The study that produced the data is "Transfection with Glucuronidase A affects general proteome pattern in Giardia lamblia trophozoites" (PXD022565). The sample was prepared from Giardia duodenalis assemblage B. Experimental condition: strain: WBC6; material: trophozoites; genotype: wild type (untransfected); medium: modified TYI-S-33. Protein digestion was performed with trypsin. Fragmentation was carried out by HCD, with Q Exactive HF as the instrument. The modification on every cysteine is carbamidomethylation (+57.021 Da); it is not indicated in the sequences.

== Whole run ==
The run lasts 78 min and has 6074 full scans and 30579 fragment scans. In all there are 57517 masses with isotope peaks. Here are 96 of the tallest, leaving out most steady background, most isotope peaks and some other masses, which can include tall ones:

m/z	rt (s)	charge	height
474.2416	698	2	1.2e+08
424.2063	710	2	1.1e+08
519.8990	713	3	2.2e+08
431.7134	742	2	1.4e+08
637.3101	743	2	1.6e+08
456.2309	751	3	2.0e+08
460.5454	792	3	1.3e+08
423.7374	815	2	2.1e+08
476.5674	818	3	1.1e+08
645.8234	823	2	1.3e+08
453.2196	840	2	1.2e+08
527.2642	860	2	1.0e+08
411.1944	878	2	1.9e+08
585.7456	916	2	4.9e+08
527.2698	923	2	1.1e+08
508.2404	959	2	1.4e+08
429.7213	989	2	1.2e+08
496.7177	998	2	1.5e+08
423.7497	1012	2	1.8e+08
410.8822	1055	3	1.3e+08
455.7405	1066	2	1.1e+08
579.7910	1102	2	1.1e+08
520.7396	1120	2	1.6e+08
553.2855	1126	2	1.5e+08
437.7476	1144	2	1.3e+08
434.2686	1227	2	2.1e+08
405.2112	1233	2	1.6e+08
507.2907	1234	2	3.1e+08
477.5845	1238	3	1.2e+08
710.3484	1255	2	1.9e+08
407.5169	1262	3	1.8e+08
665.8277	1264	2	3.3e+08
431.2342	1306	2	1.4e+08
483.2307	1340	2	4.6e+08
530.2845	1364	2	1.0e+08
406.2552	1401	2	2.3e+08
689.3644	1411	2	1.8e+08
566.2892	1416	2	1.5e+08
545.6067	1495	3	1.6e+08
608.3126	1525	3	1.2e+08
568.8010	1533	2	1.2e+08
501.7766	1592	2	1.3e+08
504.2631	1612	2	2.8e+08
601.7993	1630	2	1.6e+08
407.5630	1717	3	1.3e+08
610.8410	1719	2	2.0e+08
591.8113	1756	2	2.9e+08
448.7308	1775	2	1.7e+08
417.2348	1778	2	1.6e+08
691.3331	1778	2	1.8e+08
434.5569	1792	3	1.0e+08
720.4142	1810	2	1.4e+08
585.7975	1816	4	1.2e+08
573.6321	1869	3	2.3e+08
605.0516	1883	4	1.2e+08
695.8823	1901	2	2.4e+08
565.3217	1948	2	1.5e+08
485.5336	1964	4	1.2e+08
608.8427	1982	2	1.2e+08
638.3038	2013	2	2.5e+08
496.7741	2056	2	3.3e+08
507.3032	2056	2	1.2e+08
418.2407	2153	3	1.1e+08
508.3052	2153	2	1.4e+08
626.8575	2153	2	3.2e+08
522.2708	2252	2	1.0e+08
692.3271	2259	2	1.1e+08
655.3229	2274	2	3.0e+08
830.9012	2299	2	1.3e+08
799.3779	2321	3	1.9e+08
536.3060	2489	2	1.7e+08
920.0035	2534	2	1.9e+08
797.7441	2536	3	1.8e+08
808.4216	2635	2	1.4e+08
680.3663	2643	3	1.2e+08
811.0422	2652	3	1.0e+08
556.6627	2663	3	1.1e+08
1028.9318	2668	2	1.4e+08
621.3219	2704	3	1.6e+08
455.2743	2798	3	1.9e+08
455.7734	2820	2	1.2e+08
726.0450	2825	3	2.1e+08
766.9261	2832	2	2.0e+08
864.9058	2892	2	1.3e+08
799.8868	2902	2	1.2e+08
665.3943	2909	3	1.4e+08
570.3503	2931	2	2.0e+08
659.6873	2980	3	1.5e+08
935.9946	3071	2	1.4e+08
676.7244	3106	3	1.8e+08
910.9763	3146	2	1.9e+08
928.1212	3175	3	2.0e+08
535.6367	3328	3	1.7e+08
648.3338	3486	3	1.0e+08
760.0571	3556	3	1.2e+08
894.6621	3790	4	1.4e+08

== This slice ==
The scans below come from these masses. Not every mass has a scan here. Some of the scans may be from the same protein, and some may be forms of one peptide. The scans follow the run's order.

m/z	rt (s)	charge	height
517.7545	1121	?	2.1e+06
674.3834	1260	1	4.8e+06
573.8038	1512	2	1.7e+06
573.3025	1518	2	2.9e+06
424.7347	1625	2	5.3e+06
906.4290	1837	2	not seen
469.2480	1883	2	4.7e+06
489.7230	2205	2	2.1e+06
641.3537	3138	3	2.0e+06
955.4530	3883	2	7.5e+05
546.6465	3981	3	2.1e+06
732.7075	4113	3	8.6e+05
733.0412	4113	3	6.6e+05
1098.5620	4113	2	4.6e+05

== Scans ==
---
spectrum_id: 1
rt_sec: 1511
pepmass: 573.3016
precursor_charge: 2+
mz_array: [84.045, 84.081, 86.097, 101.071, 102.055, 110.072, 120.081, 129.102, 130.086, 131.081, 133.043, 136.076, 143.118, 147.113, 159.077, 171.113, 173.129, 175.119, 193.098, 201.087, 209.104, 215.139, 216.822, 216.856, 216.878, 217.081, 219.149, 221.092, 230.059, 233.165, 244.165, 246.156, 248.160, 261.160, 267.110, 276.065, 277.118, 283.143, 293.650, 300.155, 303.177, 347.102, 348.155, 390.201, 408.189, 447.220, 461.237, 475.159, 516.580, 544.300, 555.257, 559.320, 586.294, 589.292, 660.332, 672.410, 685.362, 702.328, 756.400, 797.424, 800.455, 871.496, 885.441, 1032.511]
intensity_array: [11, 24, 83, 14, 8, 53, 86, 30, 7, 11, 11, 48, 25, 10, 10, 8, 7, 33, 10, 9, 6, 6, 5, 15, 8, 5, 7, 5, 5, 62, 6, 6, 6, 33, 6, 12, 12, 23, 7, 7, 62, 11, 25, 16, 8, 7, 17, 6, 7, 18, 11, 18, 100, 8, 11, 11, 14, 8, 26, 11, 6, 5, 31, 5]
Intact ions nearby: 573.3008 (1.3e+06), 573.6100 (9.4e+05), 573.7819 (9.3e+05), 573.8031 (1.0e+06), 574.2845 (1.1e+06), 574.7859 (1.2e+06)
Fragment matches: 175.119 y1 +R, 303.177 y2 +Q, 586.294 y5 +PAD, 293.650 y5++, 685.362 y6 +V, 756.400 y7 +A, 885.441 y8 +E, 1032.511 y9 +F, 261.160 b2 +IF, 390.201 b3 +E, 461.237 b4 +A, 233.165 a2, 143.118 internal AV-CO, 171.113 internal AV, 201.087 internal EA, 277.118 internal FE, 300.155 internal EAV, 348.155 internal FEA, 447.220 internal FEAV, 84.045 imm(E-H2O), 86.097 imm(L/I), 101.071 imm(Q), 102.055 imm(E), 120.081 imm(F)
Match: IFEAVPADQR, 0.99
Source protein: Serine/threonine-protein phosphatase (QR46_2387, A0A132NVA3)

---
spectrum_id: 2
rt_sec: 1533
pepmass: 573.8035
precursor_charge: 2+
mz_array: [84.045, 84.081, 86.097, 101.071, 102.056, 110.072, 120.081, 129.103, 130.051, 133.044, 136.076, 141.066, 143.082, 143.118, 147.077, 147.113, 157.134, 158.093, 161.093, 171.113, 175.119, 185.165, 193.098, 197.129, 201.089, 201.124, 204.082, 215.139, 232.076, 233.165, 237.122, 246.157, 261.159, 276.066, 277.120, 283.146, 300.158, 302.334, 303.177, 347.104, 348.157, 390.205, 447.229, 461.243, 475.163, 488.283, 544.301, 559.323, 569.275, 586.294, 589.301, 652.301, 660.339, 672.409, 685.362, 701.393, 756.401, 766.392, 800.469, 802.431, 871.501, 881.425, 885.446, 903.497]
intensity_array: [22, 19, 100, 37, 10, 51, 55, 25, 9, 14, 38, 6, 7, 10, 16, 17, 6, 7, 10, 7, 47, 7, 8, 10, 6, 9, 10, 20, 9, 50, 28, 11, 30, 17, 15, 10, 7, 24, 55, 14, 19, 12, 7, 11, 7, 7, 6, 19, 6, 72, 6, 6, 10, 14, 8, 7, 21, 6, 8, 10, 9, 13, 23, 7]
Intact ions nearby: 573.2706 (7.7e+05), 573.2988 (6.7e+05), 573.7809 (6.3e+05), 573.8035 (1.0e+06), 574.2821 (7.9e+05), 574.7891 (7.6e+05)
Fragment matches: 175.119 y1 +R, 303.177 y2 +Q, 586.294 y5 +PAD, 685.362 y6 +V, 756.401 y7 +A, 885.446 y8 +E, 261.159 b2 +IF, 390.205 b3 +E, 461.243 b4 +A, 158.093 y1-NH3, 569.275 y5-NH3, 233.165 a2, 143.118 internal AV-CO, 171.113 internal AV, 197.129 internal VP, 201.089 internal EA, 277.120 internal FE, 300.158 internal EAV, 348.157 internal FEA, 84.045 imm(E-H2O), 86.097 imm(L/I), 101.071 imm(Q), 102.056 imm(E), 120.081 imm(F)
Match: IFEAVPADQR via the M+1 peak, 0.99
Source protein: Serine/threonine-protein phosphatase (QR46_2387, A0A132NVA3)

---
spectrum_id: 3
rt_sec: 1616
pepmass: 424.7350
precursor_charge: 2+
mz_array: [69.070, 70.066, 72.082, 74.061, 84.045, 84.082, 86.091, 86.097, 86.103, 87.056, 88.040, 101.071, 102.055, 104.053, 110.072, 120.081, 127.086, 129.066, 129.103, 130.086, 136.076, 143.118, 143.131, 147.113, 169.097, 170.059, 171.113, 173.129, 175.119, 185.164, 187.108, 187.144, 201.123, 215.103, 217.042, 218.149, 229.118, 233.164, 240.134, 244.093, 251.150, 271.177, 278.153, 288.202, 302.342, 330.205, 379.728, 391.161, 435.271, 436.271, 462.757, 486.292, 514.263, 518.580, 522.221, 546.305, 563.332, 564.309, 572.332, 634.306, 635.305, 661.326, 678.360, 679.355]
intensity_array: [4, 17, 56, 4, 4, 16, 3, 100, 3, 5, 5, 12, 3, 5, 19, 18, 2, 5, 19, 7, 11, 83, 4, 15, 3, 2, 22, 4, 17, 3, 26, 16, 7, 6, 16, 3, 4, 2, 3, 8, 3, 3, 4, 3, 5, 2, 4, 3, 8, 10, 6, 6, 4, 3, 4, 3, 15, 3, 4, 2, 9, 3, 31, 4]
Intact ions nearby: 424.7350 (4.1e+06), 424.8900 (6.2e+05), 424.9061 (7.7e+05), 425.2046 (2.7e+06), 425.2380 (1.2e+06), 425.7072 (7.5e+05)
Fragment matches: 175.119 y1 +R, 288.202 y2 +L, 435.271 y3 +F, 563.332 y4 +Q, 678.360 y5 +D, 171.113 b2 +AV, 271.177 y2-NH3, 546.305 y4-NH3, 661.326 y5-NH3, 143.118 a2, 187.108 internal VD-CO, 215.103 internal VD, 244.093 internal DQ, 391.161 internal DQF, 72.082 imm(V), 84.045 imm(Q-NH3), 86.097 imm(L/I), 88.040 imm(D), 101.071 imm(Q), 120.081 imm(F)
Match: AVDQFLR, 0.99
Source protein: Serine/threonine-protein phosphatase (QR46_2387, A0A132NVA3)

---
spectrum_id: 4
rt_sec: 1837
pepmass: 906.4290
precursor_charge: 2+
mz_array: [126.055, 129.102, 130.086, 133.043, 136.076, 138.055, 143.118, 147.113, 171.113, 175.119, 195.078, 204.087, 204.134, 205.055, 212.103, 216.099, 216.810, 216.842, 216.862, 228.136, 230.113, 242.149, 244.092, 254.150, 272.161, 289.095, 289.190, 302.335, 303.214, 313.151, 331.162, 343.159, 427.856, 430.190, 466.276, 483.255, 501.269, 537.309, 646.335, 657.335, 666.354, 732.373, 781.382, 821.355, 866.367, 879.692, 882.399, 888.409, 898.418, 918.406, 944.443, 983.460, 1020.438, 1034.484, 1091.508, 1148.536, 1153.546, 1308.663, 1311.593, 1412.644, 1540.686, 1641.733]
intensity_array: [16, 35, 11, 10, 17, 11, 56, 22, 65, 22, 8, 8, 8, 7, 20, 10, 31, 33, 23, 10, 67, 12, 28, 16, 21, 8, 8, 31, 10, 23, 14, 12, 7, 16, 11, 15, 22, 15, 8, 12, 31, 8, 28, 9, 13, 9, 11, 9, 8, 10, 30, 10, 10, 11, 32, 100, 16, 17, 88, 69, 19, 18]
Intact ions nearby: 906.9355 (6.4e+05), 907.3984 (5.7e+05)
Fragment matches: 147.113 y1 +K, 303.214 y2 +R, 466.276 y3 +Y, 537.309 y4 +A, 666.354 y5 +E, 781.382 y6 +D, 944.443 y7 +Y, 1091.508 y8 +F, 1148.536 y9 +G, 1311.593 y10 +Y, 1412.644 y11 +T, 1540.686 y12 +Q, 1641.733 y13 +T, 171.113 b2 +AV, 272.161 b3 +T, 501.269 b5 +QT, 129.102 y1-H2O, 130.086 y1-NH3, 254.150 b3-H2O, 483.255 b5-H2O, 143.118 a2, 212.103 internal TQ-H2O, 230.113 internal TQ, 313.151 internal TQT-H2O, 331.162 internal TQT, 136.076 imm(Y)
Match: AVTQTYGFYDEAYRK, 0.90
Source protein: Serine/threonine-protein phosphatase (QR46_2387, A0A132NVA3)

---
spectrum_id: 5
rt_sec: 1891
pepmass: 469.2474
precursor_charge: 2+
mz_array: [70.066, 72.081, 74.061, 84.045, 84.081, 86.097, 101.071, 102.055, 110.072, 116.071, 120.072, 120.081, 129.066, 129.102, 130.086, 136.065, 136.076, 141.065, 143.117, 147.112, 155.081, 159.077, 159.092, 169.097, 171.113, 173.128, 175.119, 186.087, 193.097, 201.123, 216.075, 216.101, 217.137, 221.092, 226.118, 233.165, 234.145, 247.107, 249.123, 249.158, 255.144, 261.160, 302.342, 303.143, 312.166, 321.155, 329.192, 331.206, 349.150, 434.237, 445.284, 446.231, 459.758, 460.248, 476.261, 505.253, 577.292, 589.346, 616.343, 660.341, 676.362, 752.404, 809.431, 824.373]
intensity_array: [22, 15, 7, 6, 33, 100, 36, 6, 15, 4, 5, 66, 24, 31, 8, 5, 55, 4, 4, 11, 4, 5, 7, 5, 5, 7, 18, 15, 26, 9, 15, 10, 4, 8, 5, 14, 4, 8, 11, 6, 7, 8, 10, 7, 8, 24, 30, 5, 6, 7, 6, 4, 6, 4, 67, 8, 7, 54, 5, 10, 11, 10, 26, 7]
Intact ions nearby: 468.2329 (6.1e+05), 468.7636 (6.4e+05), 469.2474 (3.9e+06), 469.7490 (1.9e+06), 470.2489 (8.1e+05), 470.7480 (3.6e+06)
Fragment matches: 175.119 y1 +R, 329.192 y3 +GP, 476.261 y4 +F, 589.346 y5 +L, 752.404 y6 +Y, 809.431 y7 +G, 129.066 b2 +GA, 186.087 b3 +G, 349.150 b4 +Y, 255.144 y2-NH3, 312.166 y3-NH3, 101.071 a2, 321.155 a4, 155.081 internal GP, 193.097 internal GY-CO, 221.092 internal GY, 233.165 internal LF-CO, 261.160 internal LF, 70.066 imm(P), 86.097 imm(L/I), 120.081 imm(F), 136.076 imm(Y)
Match: GAGYLFGPR, 0.99
Source protein: Serine/threonine-protein phosphatase (QR46_2387, A0A132NVA3)

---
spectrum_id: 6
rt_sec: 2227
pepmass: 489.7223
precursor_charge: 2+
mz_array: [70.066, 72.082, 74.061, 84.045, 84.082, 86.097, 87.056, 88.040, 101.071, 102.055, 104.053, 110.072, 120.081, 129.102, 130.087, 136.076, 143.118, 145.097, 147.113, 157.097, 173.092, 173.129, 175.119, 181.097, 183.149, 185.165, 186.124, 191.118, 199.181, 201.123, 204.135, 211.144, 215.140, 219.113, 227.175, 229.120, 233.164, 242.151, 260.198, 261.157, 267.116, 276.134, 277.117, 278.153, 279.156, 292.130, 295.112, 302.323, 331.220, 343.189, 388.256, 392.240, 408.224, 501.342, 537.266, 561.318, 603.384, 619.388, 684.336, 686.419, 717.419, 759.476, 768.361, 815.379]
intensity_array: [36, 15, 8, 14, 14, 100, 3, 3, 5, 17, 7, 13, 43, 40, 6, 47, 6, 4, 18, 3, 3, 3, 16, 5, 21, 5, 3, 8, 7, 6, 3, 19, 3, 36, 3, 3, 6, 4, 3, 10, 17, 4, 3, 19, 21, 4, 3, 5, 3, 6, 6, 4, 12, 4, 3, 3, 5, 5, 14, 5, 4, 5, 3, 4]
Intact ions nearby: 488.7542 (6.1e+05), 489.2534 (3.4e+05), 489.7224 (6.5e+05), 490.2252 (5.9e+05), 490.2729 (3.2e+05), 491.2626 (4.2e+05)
Fragment matches: 147.113 y1 +K, 204.135 y2 +G, 261.157 y3 +G, 408.224 y4 +F, 537.266 y5 +E, 684.336 y6 +F, 815.379 y7 +M, 295.112 b2 +YM, 129.102 y1-H2O, 130.087 y1-NH3, 186.124 y2-H2O, 267.116 a2, 84.045 imm(E-H2O), 84.082 imm(K-NH3), 102.055 imm(E), 104.053 imm(M), 120.081 imm(F), 136.076 imm(Y)
Match: YMFEFGGK, 0.99
Source protein: Serine/threonine-protein phosphatase (QR46_2387, A0A132NVA3)

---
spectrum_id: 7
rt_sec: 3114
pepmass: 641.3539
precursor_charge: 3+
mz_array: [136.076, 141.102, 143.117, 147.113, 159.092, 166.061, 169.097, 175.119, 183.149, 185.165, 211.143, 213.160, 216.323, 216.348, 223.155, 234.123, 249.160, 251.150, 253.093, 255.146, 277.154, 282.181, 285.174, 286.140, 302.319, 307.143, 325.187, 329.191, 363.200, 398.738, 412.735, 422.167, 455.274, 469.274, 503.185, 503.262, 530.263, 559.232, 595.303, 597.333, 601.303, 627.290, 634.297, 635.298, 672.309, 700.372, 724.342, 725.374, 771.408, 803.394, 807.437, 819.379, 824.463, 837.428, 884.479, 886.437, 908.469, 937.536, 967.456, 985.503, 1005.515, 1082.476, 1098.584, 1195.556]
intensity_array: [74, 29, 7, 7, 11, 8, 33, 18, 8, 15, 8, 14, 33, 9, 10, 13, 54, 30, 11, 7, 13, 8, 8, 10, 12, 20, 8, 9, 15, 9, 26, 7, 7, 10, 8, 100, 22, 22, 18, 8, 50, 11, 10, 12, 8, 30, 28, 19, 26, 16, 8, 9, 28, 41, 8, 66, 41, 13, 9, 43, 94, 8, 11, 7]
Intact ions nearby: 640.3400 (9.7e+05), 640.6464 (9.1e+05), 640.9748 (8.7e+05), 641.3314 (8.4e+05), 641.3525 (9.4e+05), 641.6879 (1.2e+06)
Fragment matches: 175.119 y1 +R, 329.191 y3 +GP, 530.263 y5 +NS, 601.303 y6 +A, 700.372 y7 +V, 771.408 y8 +A, 886.437 y9 +D, 985.503 y10 +V, 1098.584 y11 +L, 597.333 b6, 363.200 b7++ +Q, 824.463 b8 +V, 412.735 b8++, 937.536 b9 +L, 469.274 b9++, 255.146 y2-NH3, 807.437 b8-NH3, 286.140 internal VDA, 325.187 internal PVQ
Match: TGKNPVQVLVDAVANSGPR, 0.99

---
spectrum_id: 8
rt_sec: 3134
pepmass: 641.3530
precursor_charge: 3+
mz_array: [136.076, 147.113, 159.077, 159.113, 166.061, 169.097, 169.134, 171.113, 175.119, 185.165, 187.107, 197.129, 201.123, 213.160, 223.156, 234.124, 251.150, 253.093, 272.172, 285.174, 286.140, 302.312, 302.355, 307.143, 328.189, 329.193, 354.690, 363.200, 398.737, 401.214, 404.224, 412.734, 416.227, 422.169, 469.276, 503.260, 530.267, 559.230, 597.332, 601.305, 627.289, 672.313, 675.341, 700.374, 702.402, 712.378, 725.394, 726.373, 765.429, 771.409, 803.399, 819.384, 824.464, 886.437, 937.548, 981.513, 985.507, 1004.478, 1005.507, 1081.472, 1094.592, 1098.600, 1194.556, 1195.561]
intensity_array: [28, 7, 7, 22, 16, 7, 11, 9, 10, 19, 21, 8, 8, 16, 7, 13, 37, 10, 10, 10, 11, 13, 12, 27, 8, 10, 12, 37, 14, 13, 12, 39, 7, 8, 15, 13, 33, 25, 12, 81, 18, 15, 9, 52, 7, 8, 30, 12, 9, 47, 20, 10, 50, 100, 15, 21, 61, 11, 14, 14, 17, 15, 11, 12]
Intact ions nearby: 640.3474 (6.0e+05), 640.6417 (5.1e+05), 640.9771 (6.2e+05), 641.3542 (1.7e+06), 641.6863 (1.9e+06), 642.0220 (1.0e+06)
The same precursor as scan 7 and at about the same time. The peaks in common include scan 7's y3, y5, y6, y7, y8, y9, y10 and y11.
Fragment matches: 175.119 y1 +R, 272.172 y2 +P, 329.193 y3 +G, 416.227 y4 +S, 530.267 y5 +N, 601.305 y6 +A, 700.374 y7 +V, 771.409 y8 +A, 886.437 y9 +D, 985.507 y10 +V, 1098.600 y11 +L, 159.077 b2 +TG, 401.214 b4 +KN, 597.332 b6 +PV, 725.394 b7 +Q, 363.200 b7++, 824.464 b8 +V, 412.734 b8++, 937.548 b9 +L, 469.276 b9++, 354.690 b7-NH3++, 404.224 b8-NH3++, 169.134 internal PV-CO, 171.113 internal AV, 185.165 internal VL-CO, 197.129 internal PV, 213.160 internal VL, 286.140 internal VDA, 328.189 internal LVD
Match: TGKNPVQVLVDAVANSGPR, 0.99

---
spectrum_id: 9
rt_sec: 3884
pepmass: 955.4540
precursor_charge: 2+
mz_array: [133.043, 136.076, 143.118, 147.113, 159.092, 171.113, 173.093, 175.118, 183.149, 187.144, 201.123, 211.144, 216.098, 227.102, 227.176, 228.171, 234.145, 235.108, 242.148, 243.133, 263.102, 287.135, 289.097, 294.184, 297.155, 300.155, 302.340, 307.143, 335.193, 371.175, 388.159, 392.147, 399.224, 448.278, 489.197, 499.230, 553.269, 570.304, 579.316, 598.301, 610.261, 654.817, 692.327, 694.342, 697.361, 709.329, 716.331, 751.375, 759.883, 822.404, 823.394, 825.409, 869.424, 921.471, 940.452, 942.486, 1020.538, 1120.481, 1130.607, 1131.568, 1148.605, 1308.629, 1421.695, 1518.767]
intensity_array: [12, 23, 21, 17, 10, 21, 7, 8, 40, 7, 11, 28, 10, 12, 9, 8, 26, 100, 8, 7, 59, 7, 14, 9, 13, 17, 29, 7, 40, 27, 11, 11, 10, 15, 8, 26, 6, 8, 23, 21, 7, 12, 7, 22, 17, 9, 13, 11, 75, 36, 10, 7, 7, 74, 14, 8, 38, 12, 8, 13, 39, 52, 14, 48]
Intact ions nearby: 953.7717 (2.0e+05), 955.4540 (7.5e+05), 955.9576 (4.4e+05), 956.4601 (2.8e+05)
Fragment matches: 147.113 y1 +K, 234.145 y2 +S, 335.193 y3 +T, 448.278 y4 +L, 579.316 y5 +M, 694.342 y6 +D, 822.404 y7 +Q, 921.471 y8 +V, 1020.538 y9 +V, 1148.605 y10 +Q, 1308.629 y11 +C, 654.817 y11++, 1518.767 y13 +PL, 759.883 y13++, 263.102 b2 +DF, 392.147 b3 +E, 489.197 b4 +P, 1131.568 y10-NH3, 751.375 y13-NH3++, 235.108 a2, 183.149 internal PL-CO, 211.144 internal PL, 227.102 internal EP, 289.097 internal CQ, 371.175 internal PLC, 499.230 internal PLCQ, 598.301 internal PLCQV, 133.043 imm(C(cam))
Match: DFEPLCQVVQDMLTSK, 0.99

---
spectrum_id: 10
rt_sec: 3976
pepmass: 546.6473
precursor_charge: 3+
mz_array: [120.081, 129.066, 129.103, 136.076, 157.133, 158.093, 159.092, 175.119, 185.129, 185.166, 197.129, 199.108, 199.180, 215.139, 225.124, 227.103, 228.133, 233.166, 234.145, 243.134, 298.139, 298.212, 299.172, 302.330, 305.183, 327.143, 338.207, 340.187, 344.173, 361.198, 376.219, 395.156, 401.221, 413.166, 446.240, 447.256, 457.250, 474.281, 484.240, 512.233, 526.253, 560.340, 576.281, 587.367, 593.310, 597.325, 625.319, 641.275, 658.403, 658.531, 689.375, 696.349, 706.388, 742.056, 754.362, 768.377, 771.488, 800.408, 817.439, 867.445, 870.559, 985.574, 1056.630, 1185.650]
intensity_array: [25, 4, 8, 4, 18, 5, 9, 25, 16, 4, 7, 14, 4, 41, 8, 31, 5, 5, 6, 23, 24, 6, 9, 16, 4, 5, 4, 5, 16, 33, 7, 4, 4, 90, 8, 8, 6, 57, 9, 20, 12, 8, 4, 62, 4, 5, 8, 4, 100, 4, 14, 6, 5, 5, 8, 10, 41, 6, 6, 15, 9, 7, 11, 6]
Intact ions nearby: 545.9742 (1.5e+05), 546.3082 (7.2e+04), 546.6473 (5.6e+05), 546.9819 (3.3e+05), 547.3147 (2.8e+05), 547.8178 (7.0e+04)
Fragment matches: 175.119 y1 +R, 361.198 y2 +W, 474.281 y3 +L, 587.367 y4 +L, 658.403 y5 +A, 771.488 y6 +L, 870.559 y7 +V, 985.574 y8 +D, 243.134 b2 +EI, 768.377 b7, 867.445 b8 +V, 158.093 y1-NH3, 344.173 y2-NH3, 225.124 b2-H2O, 338.207 b3-H2O, 215.139 a2, 157.133 internal LA-CO, 185.129 internal LA, 199.108 internal PE-CO, 227.103 internal PE, 298.139 internal PEA, 298.212 internal LAL, 340.187 internal LPE, 413.166 internal PEAD, 512.233 internal PEADV, 625.319 internal PEADVL, 159.092 imm(W)
Match: EILPEADVLALLWR, 0.99
Source protein: Serine/threonine-protein phosphatase (QR46_2387, A0A132NVA3)
Probable co-eluting peptide: INALFFIQELAAASK, 3+, precursor 545.98. Ions: 228.133 b2, 234.145 y2, 299.172 b3, 305.183 y3, 376.219 y4, 447.256 y5, 560.340 y6, 706.388 b6, 817.439 y8

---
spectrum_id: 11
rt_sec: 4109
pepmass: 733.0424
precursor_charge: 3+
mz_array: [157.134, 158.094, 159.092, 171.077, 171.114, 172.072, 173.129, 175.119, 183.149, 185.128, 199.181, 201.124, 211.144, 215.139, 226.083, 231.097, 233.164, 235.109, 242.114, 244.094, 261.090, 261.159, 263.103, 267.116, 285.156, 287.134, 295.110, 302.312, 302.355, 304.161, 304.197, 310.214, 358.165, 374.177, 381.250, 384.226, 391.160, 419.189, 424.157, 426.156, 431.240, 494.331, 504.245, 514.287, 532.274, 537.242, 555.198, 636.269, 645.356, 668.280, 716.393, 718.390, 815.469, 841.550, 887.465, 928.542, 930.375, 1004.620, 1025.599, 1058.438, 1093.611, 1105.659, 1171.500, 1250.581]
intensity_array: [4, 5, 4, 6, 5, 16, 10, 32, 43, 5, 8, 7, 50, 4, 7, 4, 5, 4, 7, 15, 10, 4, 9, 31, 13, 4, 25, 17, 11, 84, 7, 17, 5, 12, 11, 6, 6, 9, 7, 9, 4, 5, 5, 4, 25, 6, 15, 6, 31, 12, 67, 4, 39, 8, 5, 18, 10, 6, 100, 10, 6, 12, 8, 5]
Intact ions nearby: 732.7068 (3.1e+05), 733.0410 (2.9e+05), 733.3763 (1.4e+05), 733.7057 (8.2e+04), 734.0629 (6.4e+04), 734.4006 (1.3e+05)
Fragment matches: 175.119 y1 +R, 304.161 y2 +E, 419.189 y3 +D, 532.274 y4 +I, 645.356 y5 +I, 716.393 y6 +A, 815.469 y7 +V, 928.542 y8 +L, 1025.599 y9 +P, 295.110 b2 +MY, 426.156 b3 +M, 555.198 b4 +E, 668.280 b5 +L, 930.375 b7 +FD, 1058.438 b8 +Q, 1171.500 b9 +L, 158.094 y1-NH3, 287.134 y2-NH3, 267.116 a2, 157.134 internal AI-CO, 171.114 internal VA, 183.149 internal LP-CO, 185.128 internal AI, 211.144 internal LP, 233.164 internal LF-CO, 235.109 internal FD-CO, 244.094 internal DQ, 261.090 internal ME, 261.159 internal LF, 263.103 internal FD, 310.214 internal PLV, 374.177 internal MEL, 381.250 internal PLVA, 391.160 internal FDQ, 424.157 internal YME, 494.331 internal PLVAI, 504.245 internal LFDQ, 537.242 internal YMEL
Match: MYMELFDQLPLVAIIDER via the M+1 peak, 0.99
Source protein: Serine/threonine-protein phosphatase (QR46_2387, A0A132NVA3)

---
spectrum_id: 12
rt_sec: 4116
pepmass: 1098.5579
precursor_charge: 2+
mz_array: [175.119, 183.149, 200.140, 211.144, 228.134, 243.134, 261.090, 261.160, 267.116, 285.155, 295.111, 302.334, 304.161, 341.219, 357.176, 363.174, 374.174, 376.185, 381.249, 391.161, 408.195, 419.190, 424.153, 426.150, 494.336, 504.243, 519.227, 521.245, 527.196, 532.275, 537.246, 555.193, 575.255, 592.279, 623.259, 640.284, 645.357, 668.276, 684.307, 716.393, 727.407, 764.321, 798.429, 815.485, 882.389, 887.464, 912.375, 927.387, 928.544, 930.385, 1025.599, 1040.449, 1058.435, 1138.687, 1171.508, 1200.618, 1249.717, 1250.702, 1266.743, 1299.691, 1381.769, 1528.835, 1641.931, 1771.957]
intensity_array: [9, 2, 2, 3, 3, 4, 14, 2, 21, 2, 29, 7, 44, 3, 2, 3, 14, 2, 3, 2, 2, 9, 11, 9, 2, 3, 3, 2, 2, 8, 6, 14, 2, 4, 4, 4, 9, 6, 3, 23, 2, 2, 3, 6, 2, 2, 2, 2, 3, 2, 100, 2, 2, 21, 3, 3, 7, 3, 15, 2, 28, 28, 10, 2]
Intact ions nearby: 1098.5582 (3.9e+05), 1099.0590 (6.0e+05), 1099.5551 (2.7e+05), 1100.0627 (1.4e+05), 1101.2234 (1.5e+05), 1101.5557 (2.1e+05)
Fragment matches: 175.119 y1 +R, 304.161 y2 +E, 419.190 y3 +D, 532.275 y4 +I, 645.357 y5 +I, 716.393 y6 +A, 928.544 y8 +LV, 1025.599 y9 +P, 1138.687 y10 +L, 1266.743 y11 +Q, 1381.769 y12 +D, 1528.835 y13 +F, 1641.931 y14 +L, 295.111 b2 +MY, 426.150 b3 +M, 555.193 b4 +E, 668.276 b5 +L, 930.385 b7 +FD, 1058.435 b8 +Q, 1171.508 b9 +L, 798.429 y7-NH3, 1249.717 y11-NH3, 912.375 b7-H2O, 267.116 a2, 527.196 a4, 640.284 a5, 183.149 internal LP-CO, 211.144 internal LP, 243.134 internal EL, 261.090 internal ME, 261.160 internal LF, 357.176 internal DQL, 374.174 internal MEL, 376.185 internal LFD, 381.249 internal PLVA, 391.161 internal FDQ, 424.153 internal YME, 494.336 internal PLVAI, 504.243 internal LFDQ, 521.245 internal MELF
Match: MYMELFDQLPLVAIIDER, 0.99
Source protein: Serine/threonine-protein phosphatase (QR46_2387, A0A132NVA3)

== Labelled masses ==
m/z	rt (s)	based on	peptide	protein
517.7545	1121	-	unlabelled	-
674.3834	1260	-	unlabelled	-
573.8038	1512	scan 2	IFEAVPADQR via the M+1 peak	Serine/threonine-protein phosphatase (A0A132NVA3)
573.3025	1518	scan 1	IFEAVPADQR	Serine/threonine-protein phosphatase (A0A132NVA3)
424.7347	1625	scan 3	AVDQFLR	Serine/threonine-protein phosphatase (A0A132NVA3)
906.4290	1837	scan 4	AVTQTYGFYDEAYRK	Serine/threonine-protein phosphatase (A0A132NVA3)
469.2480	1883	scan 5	GAGYLFGPR	Serine/threonine-protein phosphatase (A0A132NVA3)
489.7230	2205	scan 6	YMFEFGGK	Serine/threonine-protein phosphatase (A0A132NVA3)
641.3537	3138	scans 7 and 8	TGKNPVQVLVDAVANSGPR	-
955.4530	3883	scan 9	DFEPLCQVVQDMLTSK	-
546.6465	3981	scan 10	EILPEADVLALLWR	Serine/threonine-protein phosphatase (A0A132NVA3)
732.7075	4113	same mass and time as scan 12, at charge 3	MYMELFDQLPLVAIIDER	Serine/threonine-protein phosphatase (A0A132NVA3)
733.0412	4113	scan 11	MYMELFDQLPLVAIIDER via the M+1 peak	Serine/threonine-protein phosphatase (A0A132NVA3)
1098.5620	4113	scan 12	MYMELFDQLPLVAIIDER	Serine/threonine-protein phosphatase (A0A132NVA3)

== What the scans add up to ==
- Scans 1, 2, 3, 4, 5, 6, 10, 11 and 12: 7 peptides of Serine/threonine-protein phosphatase (QR46_2387, A0A132NVA3). These scans cover residues 16-29, 64-71, 120-134, 143-160, 214-229 and 286-295 of its 311 residues.